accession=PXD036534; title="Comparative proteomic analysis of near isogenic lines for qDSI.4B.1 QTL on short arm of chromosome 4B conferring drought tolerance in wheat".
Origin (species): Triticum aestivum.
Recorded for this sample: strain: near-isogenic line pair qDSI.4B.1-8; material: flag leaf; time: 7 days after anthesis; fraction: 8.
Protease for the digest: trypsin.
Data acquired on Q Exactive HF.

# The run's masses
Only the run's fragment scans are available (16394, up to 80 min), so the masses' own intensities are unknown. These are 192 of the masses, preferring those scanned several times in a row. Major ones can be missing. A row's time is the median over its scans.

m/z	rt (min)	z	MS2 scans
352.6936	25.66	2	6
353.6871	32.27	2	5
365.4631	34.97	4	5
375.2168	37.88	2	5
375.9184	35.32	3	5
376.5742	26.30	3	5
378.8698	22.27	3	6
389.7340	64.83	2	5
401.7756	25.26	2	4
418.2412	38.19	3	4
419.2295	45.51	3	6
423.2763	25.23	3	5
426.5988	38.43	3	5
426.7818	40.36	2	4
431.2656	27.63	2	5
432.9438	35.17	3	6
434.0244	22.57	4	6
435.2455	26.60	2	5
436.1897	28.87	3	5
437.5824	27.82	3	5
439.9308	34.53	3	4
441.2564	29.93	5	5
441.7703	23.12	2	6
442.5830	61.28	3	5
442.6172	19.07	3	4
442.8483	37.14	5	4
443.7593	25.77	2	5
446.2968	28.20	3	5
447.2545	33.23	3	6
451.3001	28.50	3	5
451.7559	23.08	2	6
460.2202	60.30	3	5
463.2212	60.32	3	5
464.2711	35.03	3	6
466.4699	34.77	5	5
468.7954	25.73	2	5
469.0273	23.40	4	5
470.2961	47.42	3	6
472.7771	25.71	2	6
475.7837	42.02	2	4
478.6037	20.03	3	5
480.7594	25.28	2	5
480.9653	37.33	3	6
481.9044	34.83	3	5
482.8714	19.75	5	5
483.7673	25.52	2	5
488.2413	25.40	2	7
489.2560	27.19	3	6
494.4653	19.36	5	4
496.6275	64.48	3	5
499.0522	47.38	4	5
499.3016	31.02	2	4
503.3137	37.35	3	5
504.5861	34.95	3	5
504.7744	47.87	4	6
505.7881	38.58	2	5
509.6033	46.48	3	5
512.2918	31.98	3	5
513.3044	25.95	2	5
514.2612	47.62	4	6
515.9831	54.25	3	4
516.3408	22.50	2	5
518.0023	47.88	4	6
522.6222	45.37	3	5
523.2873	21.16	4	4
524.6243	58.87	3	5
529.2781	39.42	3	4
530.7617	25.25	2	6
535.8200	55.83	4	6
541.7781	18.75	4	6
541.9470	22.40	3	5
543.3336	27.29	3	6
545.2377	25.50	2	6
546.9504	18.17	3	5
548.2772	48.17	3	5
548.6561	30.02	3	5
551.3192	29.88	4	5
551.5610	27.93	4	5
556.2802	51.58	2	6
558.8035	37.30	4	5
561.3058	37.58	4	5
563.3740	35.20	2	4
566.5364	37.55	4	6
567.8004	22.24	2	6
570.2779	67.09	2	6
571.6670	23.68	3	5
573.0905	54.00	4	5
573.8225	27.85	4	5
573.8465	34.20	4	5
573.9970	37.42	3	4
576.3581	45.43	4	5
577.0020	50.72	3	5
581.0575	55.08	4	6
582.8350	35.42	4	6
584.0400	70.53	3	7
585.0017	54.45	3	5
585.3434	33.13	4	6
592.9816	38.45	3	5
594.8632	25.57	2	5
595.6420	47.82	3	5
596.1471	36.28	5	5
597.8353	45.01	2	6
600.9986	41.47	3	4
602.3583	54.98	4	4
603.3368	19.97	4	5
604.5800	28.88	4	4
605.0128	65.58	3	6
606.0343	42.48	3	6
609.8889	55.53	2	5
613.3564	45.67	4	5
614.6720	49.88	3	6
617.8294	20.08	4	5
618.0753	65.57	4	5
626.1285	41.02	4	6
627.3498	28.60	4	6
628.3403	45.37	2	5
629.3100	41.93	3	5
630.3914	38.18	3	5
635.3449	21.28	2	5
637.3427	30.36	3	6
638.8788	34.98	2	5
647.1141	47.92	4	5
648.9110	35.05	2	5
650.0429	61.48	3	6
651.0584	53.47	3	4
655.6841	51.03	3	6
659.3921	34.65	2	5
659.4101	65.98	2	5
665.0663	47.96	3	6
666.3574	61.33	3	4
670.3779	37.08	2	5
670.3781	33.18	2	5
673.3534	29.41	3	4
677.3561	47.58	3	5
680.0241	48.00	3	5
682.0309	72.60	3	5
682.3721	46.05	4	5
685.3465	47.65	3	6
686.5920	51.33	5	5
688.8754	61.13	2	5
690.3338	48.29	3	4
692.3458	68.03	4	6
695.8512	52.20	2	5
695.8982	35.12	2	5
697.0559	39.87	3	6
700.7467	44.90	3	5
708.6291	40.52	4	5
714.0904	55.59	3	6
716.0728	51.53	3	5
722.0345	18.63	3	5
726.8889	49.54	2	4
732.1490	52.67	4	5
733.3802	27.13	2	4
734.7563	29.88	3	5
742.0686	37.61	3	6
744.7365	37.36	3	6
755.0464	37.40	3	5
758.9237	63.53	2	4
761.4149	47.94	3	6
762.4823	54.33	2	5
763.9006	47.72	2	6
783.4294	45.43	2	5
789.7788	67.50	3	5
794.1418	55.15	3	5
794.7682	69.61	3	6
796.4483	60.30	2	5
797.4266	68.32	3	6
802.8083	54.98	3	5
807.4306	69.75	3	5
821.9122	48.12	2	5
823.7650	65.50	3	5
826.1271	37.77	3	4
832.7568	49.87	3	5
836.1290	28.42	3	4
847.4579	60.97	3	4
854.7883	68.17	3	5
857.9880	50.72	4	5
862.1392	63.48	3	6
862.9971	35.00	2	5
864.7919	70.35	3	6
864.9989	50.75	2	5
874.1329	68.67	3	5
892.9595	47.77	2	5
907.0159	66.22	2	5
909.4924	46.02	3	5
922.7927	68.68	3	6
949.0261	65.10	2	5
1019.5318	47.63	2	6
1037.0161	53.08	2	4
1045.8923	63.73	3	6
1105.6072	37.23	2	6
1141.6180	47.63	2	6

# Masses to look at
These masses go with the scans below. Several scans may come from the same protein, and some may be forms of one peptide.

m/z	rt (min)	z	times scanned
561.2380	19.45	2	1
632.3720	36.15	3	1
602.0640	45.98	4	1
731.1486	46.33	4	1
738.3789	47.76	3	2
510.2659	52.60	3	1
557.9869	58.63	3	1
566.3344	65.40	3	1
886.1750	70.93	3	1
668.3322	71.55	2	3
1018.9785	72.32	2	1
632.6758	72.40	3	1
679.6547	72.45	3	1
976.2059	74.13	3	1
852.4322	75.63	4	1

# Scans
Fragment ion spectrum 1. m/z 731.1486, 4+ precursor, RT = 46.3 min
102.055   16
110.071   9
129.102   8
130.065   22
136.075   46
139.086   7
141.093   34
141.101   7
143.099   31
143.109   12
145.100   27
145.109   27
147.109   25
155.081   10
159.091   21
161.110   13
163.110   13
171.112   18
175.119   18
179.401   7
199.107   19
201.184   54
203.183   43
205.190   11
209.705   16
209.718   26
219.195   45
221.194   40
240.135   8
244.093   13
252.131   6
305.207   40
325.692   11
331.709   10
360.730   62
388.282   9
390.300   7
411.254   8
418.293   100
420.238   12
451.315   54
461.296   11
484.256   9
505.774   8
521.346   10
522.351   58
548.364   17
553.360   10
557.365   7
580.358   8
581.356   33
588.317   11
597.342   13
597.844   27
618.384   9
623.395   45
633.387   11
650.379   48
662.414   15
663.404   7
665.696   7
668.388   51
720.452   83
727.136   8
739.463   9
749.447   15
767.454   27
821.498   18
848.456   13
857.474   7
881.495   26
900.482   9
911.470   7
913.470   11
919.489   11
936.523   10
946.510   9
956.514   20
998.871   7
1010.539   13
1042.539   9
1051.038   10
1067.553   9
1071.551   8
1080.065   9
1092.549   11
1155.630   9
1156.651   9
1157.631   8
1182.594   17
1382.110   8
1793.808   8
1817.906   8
What it could be:
1. [iTRAQ8plex]-IYSVNEGN[Deamidated]AK[iTRAQ8plex]NWDTPTAK[iTRAQ8plex] - probable, 85%
2. [iTRAQ8plex]-IYSVNEGNAK[iTRAQ8plex]N[Deamidated]WDTPTAK[iTRAQ8plex] - outside chance, 10%
From: Fructose-1,6-bisphosphatase, cytosolic (CFC21_037065, A0A9R1G0Q2)
What each peak is, taking the likeliest candidate:
  418.29 b1
  720.45 y4
  360.73 y4(2+)
  522.35 y2
  451.32 y1
  668.39 b3
  650.38 b3-H2O
  136.08 Imm-Y
  623.40 y3
  581.36 b2
  767.45 b4
  881.50 b5
  159.09 Imm-W
  956.51 y12(2+)
  199.11 int. TP
  171.11 int. TP-CO
  821.50 y5
  1182.59 b8
  102.06 Imm-E
  749.45 b4-H2O
  848.46 int. K[iTRAQ8plex]NWD
  1010.54 b6
  244.09 int. NE
  1092.55 b14-H2O(2+)
  919.49 y6-NH3
  936.52 y6
  553.36 a2
  1051.04 b13(2+)
  739.46 a4
  900.48 b11(2+)
  618.38 int. AK[iTRAQ8plex]N
  1067.55 b7
  411.25 y5(2+)
  390.30 a1

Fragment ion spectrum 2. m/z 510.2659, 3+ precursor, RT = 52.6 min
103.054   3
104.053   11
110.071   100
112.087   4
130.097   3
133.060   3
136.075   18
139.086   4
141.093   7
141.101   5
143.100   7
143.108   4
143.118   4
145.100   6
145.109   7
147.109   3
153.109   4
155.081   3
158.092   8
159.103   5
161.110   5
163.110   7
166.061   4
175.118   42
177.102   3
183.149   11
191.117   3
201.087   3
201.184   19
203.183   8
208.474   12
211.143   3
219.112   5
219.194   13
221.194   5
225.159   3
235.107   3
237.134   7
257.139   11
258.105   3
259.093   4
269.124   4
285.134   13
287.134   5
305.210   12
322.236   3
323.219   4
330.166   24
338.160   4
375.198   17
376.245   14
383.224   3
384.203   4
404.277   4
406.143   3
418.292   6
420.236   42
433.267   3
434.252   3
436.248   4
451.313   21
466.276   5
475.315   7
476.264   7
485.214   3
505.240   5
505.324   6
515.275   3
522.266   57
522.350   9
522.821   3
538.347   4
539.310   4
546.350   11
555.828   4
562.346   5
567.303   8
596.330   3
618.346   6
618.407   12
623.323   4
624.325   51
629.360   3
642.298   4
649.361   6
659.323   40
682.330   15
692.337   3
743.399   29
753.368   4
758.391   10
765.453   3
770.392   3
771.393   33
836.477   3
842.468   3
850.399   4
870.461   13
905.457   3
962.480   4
What it could be:
1. [iTRAQ8plex]-DFGFVHFAER - secure, 99%
From: RRM domain-containing protein (CFC21_103297, A0A9R1M7I7)
What each peak is:
  110.07 Imm-H
  522.27 y4
  624.33 b3
  420.24 b1
  175.12 y1
  659.32 y5
  771.39 b4
  743.40 a4
  330.17 y5(2+)
  375.20 y3
  870.46 b5
  285.13 int. HF
  305.21 intact tag
  257.14 int. HF-CO
  758.39 y6
  567.30 b2
  158.09 y1-NH3
  237.13 int. VH
  505.24 y4-NH3
  287.13 y2-NH3
  219.11 int. FA
  112.09 Imm-R-NH3
  384.20 int. FVH
  539.31 a2
  962.48 y8
  642.30 y5-NH3
  201.09 int. AE
  905.46 y7
  596.33 a3
  191.12 int. FA-CO
  485.21 int. HFAE
  842.47 a5

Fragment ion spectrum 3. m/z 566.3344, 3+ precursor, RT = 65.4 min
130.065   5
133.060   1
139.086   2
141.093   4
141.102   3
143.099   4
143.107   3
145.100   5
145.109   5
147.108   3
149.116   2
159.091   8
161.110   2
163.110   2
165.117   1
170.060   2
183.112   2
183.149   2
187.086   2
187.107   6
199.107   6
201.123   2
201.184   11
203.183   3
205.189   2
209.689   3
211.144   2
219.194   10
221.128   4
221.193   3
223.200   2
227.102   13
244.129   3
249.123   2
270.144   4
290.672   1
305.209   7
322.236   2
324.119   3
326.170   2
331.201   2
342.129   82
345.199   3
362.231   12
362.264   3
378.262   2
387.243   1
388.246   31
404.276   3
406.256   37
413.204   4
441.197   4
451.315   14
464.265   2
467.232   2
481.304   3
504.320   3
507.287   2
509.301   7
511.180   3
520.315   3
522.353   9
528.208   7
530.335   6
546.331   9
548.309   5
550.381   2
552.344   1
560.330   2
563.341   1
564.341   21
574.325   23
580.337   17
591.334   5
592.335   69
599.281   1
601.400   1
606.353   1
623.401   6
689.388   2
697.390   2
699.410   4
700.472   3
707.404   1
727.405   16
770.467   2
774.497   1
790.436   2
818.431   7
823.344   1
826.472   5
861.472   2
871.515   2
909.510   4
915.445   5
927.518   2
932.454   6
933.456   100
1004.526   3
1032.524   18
What it could be:
1. [iTRAQ8plex]-GFAFVTFTAK[iTRAQ8plex] - probable, 90%
From: RRM domain-containing protein (CFC21_103297, A0A9R1M7I7)
What each peak is:
  580.34 b3
  727.41 b4
  451.32 y1
  362.23 b1
  522.35 y2
  509.30 b2
  305.21 intact tag
  623.40 y3
  826.47 b5
  699.41 a4
  909.51 b6-H2O
  481.30 a2
  770.47 y4
  560.33 parent-H2O(3+)
  927.52 b6
  871.52 y5
  552.34 a3

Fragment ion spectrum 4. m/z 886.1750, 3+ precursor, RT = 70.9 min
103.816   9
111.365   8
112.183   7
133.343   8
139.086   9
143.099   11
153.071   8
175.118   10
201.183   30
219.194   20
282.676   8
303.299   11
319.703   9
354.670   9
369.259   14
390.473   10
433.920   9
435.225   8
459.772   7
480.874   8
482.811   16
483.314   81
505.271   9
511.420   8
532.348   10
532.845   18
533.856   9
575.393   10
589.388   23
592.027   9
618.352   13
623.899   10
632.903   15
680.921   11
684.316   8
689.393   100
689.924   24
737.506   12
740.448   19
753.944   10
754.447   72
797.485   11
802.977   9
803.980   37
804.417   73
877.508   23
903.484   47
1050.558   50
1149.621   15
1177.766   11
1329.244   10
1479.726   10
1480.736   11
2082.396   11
What it could be:
1. [iTRAQ8plex]-K[iTRAQ8plex]LDVLSNEVFVN[Deamidated]ALVSSGR - secure, 99%
From: Fructose-1,6-bisphosphatase, cytosolic (CFC21_037065, A0A9R1G0Q2)
What each peak is:
  689.39 y7
  483.31 b3(2+)
  804.42 y8
  754.45 b8(2+)
  1050.56 y10
  903.48 y9
  803.98 b9(2+)
  689.92 b7(2+)
  589.39 b5(2+)
  877.51 b10(2+)
  532.85 b4(2+)
  1149.62 y11
  632.90 b6(2+)
  369.26 b1(2+)
  618.35 y6
  737.51 b1
  680.92 b7-H2O(2+)
  1480.74 y14+i
  1177.77 b5
  1479.73 y14
  175.12 y1
  623.90 b6-H2O(2+)
  505.27 y5

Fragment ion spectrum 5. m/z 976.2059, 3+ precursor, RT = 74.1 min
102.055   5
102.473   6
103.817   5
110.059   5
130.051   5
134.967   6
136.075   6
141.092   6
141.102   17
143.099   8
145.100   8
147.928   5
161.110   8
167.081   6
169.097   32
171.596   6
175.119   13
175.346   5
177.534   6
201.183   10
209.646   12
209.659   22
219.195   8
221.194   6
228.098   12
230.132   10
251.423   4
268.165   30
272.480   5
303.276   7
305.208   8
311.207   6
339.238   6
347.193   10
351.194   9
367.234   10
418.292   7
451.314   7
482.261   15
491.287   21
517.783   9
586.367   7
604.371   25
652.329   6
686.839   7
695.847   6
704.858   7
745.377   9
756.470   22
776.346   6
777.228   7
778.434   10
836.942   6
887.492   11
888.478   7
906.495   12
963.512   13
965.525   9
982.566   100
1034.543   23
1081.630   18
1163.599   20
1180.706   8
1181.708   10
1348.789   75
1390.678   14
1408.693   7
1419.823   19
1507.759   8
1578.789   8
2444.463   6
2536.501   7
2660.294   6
What it could be:
1. [iTRAQ8plex]-WLSSQGAETGSVAPAVVPEGLGLVAAR - secure, 99%
From: SET domain-containing protein (LOC123121680, A0A3B6MSH8)
What each peak is:
  982.57 y10
  1348.79 y14
  169.10 int. AP
  268.17 int. VAP
  604.37 b2
  1034.54 b7
  756.47 y8
  491.29 b1
  1163.60 b8
  1419.82 y15
  1081.63 y11
  141.10 int. AP-CO
  1390.68 b11-H2O
  963.51 b6
  175.12 y1
  906.50 b5
  367.23 int. PAVV
  778.43 b4
  1181.71 y12+i
  965.53 y10-NH3
  1180.71 y12
  305.21 intact tag
  1578.79 b13
  1507.76 b12
  888.48 b5-H2O
  586.37 y6
  1408.69 b11
  102.06 Imm-E

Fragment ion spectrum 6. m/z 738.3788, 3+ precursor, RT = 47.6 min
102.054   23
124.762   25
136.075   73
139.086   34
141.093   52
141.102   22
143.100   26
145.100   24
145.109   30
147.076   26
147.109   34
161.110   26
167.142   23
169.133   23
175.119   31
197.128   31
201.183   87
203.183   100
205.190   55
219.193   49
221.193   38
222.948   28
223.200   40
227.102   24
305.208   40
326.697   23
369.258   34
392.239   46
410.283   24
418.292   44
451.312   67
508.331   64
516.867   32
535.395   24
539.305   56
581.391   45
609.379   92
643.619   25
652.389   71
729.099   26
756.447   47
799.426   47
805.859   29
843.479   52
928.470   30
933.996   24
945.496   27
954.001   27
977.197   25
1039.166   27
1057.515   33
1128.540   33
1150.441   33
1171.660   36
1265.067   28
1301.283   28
What it could be:
1. [iTRAQ8plex]-SFLM[Oxidation]EEAGGQSFTGK[iTRAQ8plex] - secure, 99%
From: Fructose-1,6-bisphosphatase, cytosolic (CFC21_037065, A0A9R1G0Q2)
What each peak is:
  609.38 y3
  652.39 b3
  451.31 y1
  508.33 y2
  539.31 b2
  843.48 y5
  799.43 b4
  756.45 y4
  392.24 b1
  305.21 intact tag
  1128.54 b7
  1057.52 b6
  928.47 b5
  102.05 Imm-E

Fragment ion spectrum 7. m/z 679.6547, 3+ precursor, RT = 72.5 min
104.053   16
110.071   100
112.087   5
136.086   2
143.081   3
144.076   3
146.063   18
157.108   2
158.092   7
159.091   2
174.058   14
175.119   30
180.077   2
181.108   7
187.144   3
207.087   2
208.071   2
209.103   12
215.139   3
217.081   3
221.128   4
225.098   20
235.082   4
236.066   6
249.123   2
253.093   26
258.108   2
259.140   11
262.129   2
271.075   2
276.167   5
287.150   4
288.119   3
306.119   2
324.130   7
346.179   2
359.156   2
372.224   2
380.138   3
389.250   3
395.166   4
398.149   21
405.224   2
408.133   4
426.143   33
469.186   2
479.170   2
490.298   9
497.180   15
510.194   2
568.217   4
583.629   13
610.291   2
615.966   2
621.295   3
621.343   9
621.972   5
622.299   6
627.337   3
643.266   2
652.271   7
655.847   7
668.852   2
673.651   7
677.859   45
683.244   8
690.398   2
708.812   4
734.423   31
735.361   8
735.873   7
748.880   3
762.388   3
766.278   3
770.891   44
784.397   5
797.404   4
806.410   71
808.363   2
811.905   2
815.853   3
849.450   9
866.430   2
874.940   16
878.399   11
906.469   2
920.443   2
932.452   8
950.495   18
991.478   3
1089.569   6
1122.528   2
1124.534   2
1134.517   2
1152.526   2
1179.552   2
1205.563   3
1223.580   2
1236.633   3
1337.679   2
What it could be:
1. [Acetyl]-MDHAADTFRTDLMTITR - secure, 99%
From: Fructose-1,6-bisphosphatase, cytosolic (CFC21_037065, A0A9R1G0Q2)
What each peak is:
  110.07 Imm-H
  806.41 y14(2+)
  677.86 y11(2+)
  770.89 y13(2+)
  426.14 b3
  734.42 y6
  175.12 y1
  253.09 int. DH
  398.15 a3
  225.10 int. DH-CO
  950.50 y8
  146.06 a1
  874.94 y15(2+)
  104.05 Imm-M
  497.18 b4
  174.06 b1
  583.63 y15(3+)
  209.10 int. HA
  259.14 y2-NH3
  621.34 y5
  490.30 y4
  849.45 y7
  683.24 b6
  932.45 y16(2+)
  673.65 parent-H2O(3+)
  158.09 y1-NH3
  181.11 int. HA-CO
  652.27 b11(2+)
  324.13 int. DHA
  1089.57 y9-NH3
  112.09 Imm-R-NH3
  621.97 y16(3+)
  276.17 y2
  221.13 int. TF-CO
  568.22 b5
  797.40 y14-H2O(2+)
  395.17 int. DHAA
  708.81 b12(2+)
  408.13 b3-H2O
  627.34 y10(2+)
  815.85 b14-H2O(2+)
  1236.63 y10-NH3
  143.08 int. AA
  389.25 y3
  187.14 int. TI-CO
  217.08 int. DT
  215.14 int. TI
  288.12 int. ADT
  766.28 b7-H2O
  668.85 y11-H2O(2+)
  643.27 b11-H2O(2+)
  271.08 b2-H2O
  469.19 a4
  1337.68 y11-NH3
  258.11 int. AAD
  866.43 y15-NH3(2+)
  372.22 y3-NH3
  479.17 b4-H2O
  157.11 y1-H2O
  346.18 int. LMT
  249.12 int. TF
  405.22 int. TFR
  359.16 int. AADT

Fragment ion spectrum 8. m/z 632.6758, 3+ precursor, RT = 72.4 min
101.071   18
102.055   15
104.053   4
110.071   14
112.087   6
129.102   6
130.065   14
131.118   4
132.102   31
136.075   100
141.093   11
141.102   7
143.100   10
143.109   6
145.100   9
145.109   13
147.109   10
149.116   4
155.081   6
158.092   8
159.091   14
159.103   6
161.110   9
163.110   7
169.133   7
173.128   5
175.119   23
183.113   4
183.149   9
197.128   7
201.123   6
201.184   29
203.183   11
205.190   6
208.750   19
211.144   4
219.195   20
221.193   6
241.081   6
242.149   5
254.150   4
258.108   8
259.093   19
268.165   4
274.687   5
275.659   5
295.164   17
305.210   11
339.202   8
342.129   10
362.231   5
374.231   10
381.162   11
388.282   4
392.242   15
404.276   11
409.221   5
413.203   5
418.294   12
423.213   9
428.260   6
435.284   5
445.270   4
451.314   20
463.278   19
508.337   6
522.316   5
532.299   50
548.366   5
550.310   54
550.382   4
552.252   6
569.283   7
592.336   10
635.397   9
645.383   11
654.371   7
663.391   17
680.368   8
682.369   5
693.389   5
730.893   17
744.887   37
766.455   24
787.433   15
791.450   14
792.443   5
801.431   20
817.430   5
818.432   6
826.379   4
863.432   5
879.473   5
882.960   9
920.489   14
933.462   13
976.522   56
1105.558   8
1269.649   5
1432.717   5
What it could be:
1. [iTRAQ8plex]-SASIQEPWRELYL - secure, 99%
From: DUF7894 domain-containing protein (CFC21_092614, A0A9R1LIZ5)
What each peak is:
  136.08 Imm-Y
  976.52 y7
  550.31 b3
  532.30 b3-H2O
  744.89 b10(2+)
  132.10 y1
  801.43 b11(2+)
  463.28 b2
  101.07 Imm-Q
  295.16 y2
  663.39 b4
  392.24 b1
  102.06 Imm-E
  791.45 b5
  920.49 b6
  159.09 Imm-W
  305.21 intact tag
  645.38 b4-H2O
  882.96 b12(2+)
  635.40 a4
  258.11 int. QE
  1105.56 y8
  680.37 b9(2+)
  569.28 int. EPWR
  201.12 int. SI
  112.09 Imm-R-NH3
  879.47 y6
  242.15 int. IQ
  173.13 int. SI-CO
  693.39 y5
  435.28 a2
  522.32 a3
  183.11 int. SI-H2O
  445.27 b2-H2O

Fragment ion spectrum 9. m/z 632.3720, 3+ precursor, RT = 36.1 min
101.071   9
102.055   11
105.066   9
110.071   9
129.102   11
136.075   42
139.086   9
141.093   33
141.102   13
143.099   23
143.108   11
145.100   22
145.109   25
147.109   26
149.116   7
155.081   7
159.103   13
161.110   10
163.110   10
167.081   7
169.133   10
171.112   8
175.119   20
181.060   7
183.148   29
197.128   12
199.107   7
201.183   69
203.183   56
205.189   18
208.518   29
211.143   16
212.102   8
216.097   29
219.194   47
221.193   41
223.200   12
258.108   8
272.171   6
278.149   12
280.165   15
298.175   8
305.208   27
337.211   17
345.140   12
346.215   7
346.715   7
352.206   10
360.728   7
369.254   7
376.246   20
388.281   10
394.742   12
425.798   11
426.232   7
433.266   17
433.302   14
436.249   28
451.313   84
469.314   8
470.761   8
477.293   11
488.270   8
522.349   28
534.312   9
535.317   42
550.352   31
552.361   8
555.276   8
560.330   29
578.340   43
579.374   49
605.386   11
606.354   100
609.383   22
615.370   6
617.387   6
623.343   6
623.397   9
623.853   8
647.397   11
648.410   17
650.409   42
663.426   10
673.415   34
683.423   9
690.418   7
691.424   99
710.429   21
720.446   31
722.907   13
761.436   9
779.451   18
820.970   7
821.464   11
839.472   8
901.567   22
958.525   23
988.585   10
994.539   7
What it could be:
1. [iTRAQ8plex]-ATTLPISQEAGAK[iTRAQ8plex] - secure, 99%
From: Riboflavin biosynthesis protein PYRD, chloroplastic (LOC123093822, C6K7C5)
What each peak is:
  691.42 b4
  451.31 y1
  579.37 y3
  578.34 b3
  650.41 y4
  673.42 b4-H2O
  550.35 a3
  560.33 b3-H2O
  522.35 y2
  305.21 intact tag
  901.57 b6
  376.25 b1
  779.45 y5
  280.17 int. PIS-H2O
  433.30 y1-H2O
  345.14 int. SQE
  102.06 Imm-E
  477.29 b2
  663.43 a4
  988.59 b7
  101.07 Imm-Q
  761.44 y5-H2O
  258.11 int. EAG
  555.28 int. PISQE
  298.18 int. PIS
  426.23 int. PISQ
  994.54 y7

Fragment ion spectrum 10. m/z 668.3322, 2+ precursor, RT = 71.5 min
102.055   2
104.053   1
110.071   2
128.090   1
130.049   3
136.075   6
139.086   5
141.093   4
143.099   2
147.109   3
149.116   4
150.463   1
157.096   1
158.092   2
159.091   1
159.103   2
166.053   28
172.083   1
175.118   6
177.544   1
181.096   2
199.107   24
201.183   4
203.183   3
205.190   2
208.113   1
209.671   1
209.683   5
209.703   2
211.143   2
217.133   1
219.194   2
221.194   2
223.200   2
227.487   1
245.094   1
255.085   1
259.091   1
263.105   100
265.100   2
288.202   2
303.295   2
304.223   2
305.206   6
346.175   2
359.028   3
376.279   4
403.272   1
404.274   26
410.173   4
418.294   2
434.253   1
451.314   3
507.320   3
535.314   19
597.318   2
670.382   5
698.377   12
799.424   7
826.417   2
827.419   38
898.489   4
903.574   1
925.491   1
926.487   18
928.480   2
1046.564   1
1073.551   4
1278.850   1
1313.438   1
What it could be:
1. [iTRAQ8plex]-VMYEVFPM[Oxidation] - secure, 99%
From: Fructose-1,6-bisphosphatase, cytosolic (CFC21_037065, A0A9R1G0Q2)
What each peak is:
  263.11 y2
  827.42 b4
  166.05 y1
  404.27 b1
  199.11 y2-CH4SO
  535.31 b2
  926.49 b5
  698.38 b3
  799.42 a4
  136.08 Imm-Y
  670.38 a3
  410.17 y3
  376.28 a1
  1073.55 b6
  898.49 a5
  507.32 a2
  102.06 Imm-E
  346.18 y3-CH4SO
  245.09 y2-H2O
  104.05 Imm-M

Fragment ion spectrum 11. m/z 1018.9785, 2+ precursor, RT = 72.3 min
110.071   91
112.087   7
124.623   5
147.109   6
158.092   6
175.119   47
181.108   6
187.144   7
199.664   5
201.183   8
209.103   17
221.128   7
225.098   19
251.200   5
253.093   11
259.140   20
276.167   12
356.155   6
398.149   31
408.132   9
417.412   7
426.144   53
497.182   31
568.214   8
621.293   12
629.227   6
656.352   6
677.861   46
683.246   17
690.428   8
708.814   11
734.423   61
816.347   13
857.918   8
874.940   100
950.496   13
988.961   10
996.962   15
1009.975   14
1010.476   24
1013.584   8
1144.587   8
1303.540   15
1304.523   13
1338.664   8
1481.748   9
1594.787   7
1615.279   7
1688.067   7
Same neutral mass as scan 7, at another charge and at about the same time. Shared peaks include that scan's b6, b12(2+), y1, y2, y6, y8, y11(2+) and y15(2+).
What it could be:
1. [Acetyl]-MDHAADTFRTDLMTITR - secure, 99%
From: Fructose-1,6-bisphosphatase, cytosolic (CFC21_037065, A0A9R1G0Q2)
What each peak is:
  874.94 y15(2+)
  110.07 Imm-H
  734.42 y6
  426.14 b3
  175.12 y1
  677.86 y11(2+)
  398.15 a3
  497.18 b4
  1010.48 parent-NH3(2+)
  259.14 y2-NH3
  225.10 int. DH-CO
  209.10 int. HA
  683.25 b6
  1303.54 b11
  1009.98 parent-H2O(2+)
  950.50 y8
  816.35 b14-NH3(2+)
  276.17 y2
  253.09 int. DH
  708.81 b12(2+)
  408.13 b3-H2O
  568.21 b5
  1594.79 y14-NH3
  112.09 Imm-R-NH3
  181.11 int. HA-CO
  158.09 y1-NH3

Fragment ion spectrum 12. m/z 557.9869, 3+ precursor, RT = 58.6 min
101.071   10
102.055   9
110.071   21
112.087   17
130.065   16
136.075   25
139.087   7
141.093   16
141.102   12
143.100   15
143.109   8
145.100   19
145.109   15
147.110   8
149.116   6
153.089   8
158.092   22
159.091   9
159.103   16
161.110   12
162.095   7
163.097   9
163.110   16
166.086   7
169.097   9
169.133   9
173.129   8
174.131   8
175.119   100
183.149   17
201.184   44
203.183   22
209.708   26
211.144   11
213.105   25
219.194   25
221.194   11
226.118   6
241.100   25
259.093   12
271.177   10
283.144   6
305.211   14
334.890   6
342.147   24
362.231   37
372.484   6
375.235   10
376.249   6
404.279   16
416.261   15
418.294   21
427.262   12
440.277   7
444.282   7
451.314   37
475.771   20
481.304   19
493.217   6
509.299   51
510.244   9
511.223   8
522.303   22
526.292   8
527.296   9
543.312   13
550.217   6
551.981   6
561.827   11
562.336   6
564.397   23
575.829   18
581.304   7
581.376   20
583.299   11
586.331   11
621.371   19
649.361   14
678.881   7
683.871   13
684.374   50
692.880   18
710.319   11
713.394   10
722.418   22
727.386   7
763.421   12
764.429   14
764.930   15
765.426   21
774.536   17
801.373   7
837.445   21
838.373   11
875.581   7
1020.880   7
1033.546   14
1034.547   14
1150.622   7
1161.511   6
What it could be:
1. [iTRAQ8plex]-GFLGRDTVFSLR - secure, 99%
From: SET domain-containing protein (LOC123121680, A0A3B6MSH8)
What each peak is:
  175.12 y1
  509.30 b2
  362.23 b1
  158.09 y1-NH3
  522.30 y4
  722.42 y6
  837.45 y7
  475.77 b6(2+)
  621.37 y5
  481.30 a2
  692.88 b10(2+)
  575.83 b8(2+)
  112.09 Imm-R-NH3
  305.21 intact tag
  649.36 b9(2+)
  1033.55 y9-NH3
  1034.55 b7-NH3
  683.87 b10-H2O(2+)
  271.18 y2-NH3
  375.24 y3
  526.29 b7(2+)
  551.98 parent-H2O(3+)

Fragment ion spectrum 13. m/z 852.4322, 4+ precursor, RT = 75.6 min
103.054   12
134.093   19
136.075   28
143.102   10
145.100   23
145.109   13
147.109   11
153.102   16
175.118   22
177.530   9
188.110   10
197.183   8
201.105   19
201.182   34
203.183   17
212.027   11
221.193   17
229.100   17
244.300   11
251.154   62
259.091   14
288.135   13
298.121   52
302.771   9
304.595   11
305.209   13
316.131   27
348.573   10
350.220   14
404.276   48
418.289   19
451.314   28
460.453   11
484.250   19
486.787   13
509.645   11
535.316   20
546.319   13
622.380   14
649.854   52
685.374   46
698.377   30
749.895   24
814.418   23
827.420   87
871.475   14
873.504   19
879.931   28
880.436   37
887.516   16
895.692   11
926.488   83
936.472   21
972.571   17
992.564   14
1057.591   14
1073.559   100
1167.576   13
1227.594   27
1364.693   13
Compared with scan 10, this peptide measures about 2071.05 Da heavier. Recurring here: that scan's b1, b2, b3, b4, b5 and b6.
What it could be:
1. [iTRAQ8plex]-VMYEVFPMSFLMEEAGGQSFTGK[iTRAQ8plex]GR - secure, 99%
From: Fructose-1,6-bisphosphatase, cytosolic (CFC21_037065, A0A9R1G0Q2)
What each peak is:
  1073.56 b6
  827.42 b4
  926.49 b5
  298.12 int. PMS-H2O
  649.85 y10(2+)
  404.28 b1
  685.37 y11(2+)
  880.44 y14(2+)+i
  698.38 b3
  136.08 Imm-Y
  879.93 y14(2+)
  316.13 int. PMS
  749.90 y12(2+)
  814.42 y13(2+)
  175.12 y1
  936.47 y15(2+)
  535.32 b2
  201.11 int. PM-CO
  229.10 int. PM
  259.09 int. EE
  1167.58 y19(2+)
  305.21 intact tag

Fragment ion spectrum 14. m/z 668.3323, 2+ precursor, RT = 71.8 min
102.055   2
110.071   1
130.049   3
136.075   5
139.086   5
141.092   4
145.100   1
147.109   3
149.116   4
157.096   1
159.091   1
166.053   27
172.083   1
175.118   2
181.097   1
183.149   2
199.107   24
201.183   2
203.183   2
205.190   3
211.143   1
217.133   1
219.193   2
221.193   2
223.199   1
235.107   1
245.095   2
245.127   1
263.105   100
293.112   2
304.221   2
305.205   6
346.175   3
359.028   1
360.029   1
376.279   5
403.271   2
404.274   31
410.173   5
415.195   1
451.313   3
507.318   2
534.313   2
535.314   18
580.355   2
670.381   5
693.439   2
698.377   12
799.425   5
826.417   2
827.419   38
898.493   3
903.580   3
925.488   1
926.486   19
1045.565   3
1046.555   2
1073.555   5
The same precursor as scan 10 and at about the same time. Shared peaks include that scan's b2, b3, b4, b5, b6, y1, y2 and y3.
What it could be:
1. [iTRAQ8plex]-VMYEVFPM[Oxidation] - secure, 99%
From: Fructose-1,6-bisphosphatase, cytosolic (CFC21_037065, A0A9R1G0Q2)
What each peak is:
  263.11 y2
  827.42 b4
  404.27 b1
  166.05 y1
  199.11 y2-CH4SO
  926.49 b5
  535.31 b2
  698.38 b3
  799.43 a4
  670.38 a3
  1073.56 b6
  410.17 y3
  376.28 a1
  136.08 Imm-Y
  898.49 a5
  346.18 y3-CH4SO
  1045.57 a6
  507.32 a2
  102.06 Imm-E
  293.11 int. YE
  245.10 y2-H2O
  245.13 int. FP
  217.13 int. FP-CO

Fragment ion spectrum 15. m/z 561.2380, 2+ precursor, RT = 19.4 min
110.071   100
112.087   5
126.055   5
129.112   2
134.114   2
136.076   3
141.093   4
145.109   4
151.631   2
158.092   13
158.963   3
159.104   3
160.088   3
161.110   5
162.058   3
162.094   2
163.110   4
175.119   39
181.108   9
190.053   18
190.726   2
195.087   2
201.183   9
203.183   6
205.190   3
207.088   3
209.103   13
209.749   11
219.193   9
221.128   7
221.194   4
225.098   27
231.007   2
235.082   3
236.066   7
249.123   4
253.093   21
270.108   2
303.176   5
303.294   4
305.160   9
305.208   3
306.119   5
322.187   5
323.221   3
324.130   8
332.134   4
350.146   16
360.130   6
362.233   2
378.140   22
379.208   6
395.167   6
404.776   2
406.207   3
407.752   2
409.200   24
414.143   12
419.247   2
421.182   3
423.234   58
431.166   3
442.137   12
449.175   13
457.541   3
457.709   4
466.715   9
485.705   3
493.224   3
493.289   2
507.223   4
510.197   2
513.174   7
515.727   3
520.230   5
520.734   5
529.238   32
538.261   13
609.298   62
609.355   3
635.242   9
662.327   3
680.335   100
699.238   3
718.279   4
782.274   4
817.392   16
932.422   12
What it could be:
1. [Acetyl]-M[Oxidation]DHAADTFR - secure, 99%
From: Fructose-1,6-bisphosphatase, cytosolic (CFC21_037065, A0A9R1G0Q2)
What each peak is:
  110.07 Imm-H
  680.34 y6
  609.30 y5
  423.23 y3
  175.12 y1
  529.24 parent-CH4SO(2+)
  225.10 int. DH-CO
  409.20 y7(2+)
  378.14 b3-CH4SO
  253.09 int. DH
  190.05 b1
  817.39 y7
  158.09 y1-NH3
  209.10 int. HA
  538.26 y4
  449.18 b4-CH4SO
  932.42 y8
  414.14 a3
  442.14 b3
  181.11 int. HA-CO
  305.16 y2-NH3
  466.72 y8(2+)
  635.24 b6-CH4SO
  324.13 int. DHA
  221.13 int. TF-CO
  513.17 b4
  395.17 int. DHAA
  112.09 Imm-R-NH3
  322.19 y2
  457.71 y8-H2O(2+)
  782.27 b7-H2O
  249.12 int. TF
  699.24 b6
  162.06 a1
  406.21 y3-NH3
  662.33 y6-H2O
  129.11 Imm-R

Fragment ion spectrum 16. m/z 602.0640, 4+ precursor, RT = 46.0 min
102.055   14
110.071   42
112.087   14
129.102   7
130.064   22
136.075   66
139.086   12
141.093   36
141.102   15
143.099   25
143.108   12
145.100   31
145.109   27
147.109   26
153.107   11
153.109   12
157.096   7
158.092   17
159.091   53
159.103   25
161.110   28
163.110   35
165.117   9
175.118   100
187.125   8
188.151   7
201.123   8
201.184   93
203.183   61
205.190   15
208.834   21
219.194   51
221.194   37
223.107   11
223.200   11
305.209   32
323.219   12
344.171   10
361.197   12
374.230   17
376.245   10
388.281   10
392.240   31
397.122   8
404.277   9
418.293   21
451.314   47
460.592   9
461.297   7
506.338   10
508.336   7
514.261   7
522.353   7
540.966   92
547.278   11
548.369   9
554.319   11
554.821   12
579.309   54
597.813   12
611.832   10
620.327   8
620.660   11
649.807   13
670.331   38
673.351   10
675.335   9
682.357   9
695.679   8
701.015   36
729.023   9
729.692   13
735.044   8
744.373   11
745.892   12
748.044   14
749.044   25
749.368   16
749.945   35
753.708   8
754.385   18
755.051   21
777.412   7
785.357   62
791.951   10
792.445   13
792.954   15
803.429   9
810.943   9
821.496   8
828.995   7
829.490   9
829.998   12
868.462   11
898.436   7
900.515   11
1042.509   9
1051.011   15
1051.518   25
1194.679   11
What it could be:
1. [iTRAQ8plex]-SYDDIERDK[iTRAQ8plex]QWWR - secure, 99%
From: C2 domain-containing protein (CAMPLR22A2D_LOCUS3659, A0A9R1EVK3)
What each peak is:
  175.12 y1
  540.97 y9(3+)
  136.08 Imm-Y
  785.36 b4
  579.31 y10(3+)
  159.09 Imm-W
  670.33 b3
  305.21 intact tag
  392.24 b1
  158.09 y1-NH3
  102.06 Imm-E
  112.09 Imm-R-NH3
  649.81 b8(2+)
  554.82 y5(2+)+i
  361.20 y2
  597.81 parent-NH3(4+)
  745.89 y8-NH3(2+)
  744.37 b12(3+)
  620.66 b10(3+)+i
  547.28 y3
  554.32 y5(2+)
  868.46 y10(2+)
  344.17 y2-NH3
  611.83 y6(2+)
  675.34 y4
  682.36 b11(3+)
  810.94 y9(2+)
  620.33 b10(3+)
  514.26 int. DIER
  898.44 b5

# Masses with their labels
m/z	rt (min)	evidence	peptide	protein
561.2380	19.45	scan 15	[Acetyl]-M[Oxidation]DHAADTFR	Fructose-1,6-bisphosphatase, cytosolic (A0A9R1G0Q2)
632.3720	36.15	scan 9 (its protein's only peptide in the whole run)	[iTRAQ8plex]-ATTLPISQEAGAK[iTRAQ8plex]	Riboflavin biosynthesis protein PYRD, chloroplastic (C6K7C5) (rests on one peptide)
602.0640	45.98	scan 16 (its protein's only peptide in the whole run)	[iTRAQ8plex]-SYDDIERDK[iTRAQ8plex]QWWR	C2 domain-containing protein (A0A9R1EVK3) (rests on one peptide)
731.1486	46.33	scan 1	[iTRAQ8plex]-IYSVNEGN[Deamidated]AK[iTRAQ8plex]NWDTPTAK[iTRAQ8plex] (site uncertain)	Fructose-1,6-bisphosphatase, cytosolic (A0A9R1G0Q2)
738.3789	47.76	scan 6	[iTRAQ8plex]-SFLM[Oxidation]EEAGGQSFTGK[iTRAQ8plex]	Fructose-1,6-bisphosphatase, cytosolic (A0A9R1G0Q2)
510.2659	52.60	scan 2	[iTRAQ8plex]-DFGFVHFAER	RRM domain-containing protein (A0A9R1M7I7)
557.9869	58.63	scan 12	[iTRAQ8plex]-GFLGRDTVFSLR	SET domain-containing protein (A0A3B6MSH8)
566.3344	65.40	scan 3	[iTRAQ8plex]-GFAFVTFTAK[iTRAQ8plex]	RRM domain-containing protein (A0A9R1M7I7)
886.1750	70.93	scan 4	[iTRAQ8plex]-K[iTRAQ8plex]LDVLSNEVFVN[Deamidated]ALVSSGR	Fructose-1,6-bisphosphatase, cytosolic (A0A9R1G0Q2)
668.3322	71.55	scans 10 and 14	[iTRAQ8plex]-VMYEVFPM[Oxidation]	Fructose-1,6-bisphosphatase, cytosolic (A0A9R1G0Q2)
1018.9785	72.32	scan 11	[Acetyl]-MDHAADTFRTDLMTITR	Fructose-1,6-bisphosphatase, cytosolic (A0A9R1G0Q2)
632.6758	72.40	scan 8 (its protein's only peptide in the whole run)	[iTRAQ8plex]-SASIQEPWRELYL	DUF7894 domain-containing protein (A0A9R1LIZ5) (rests on one peptide)
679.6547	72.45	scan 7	[Acetyl]-MDHAADTFRTDLMTITR	Fructose-1,6-bisphosphatase, cytosolic (A0A9R1G0Q2)
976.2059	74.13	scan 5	[iTRAQ8plex]-WLSSQGAETGSVAPAVVPEGLGLVAAR	SET domain-containing protein (A0A3B6MSH8)
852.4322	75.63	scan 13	[iTRAQ8plex]-VMYEVFPMSFLMEEAGGQSFTGK[iTRAQ8plex]GR	Fructose-1,6-bisphosphatase, cytosolic (A0A9R1G0Q2)

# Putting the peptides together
- Scans 1, 4, 6, 7, 10, 11, 13, 14 and 15: 7 peptides of Fructose-1,6-bisphosphatase, cytosolic (CFC21_037065, A0A9R1G0Q2). These scans cover residues 1-17, 75-93, 211-228 and 280-304 of its 344 residues.
- Scans 2 and 3: 2 peptides of RRM domain-containing protein (CFC21_103297, A0A9R1M7I7). These scans cover residues 151-160 and 330-339 of its 477 residues.
- Scans 5 and 12: 2 peptides of SET domain-containing protein (LOC123121680, A0A3B6MSH8). These scans cover residues 67-93 and 269-280 of its 495 residues.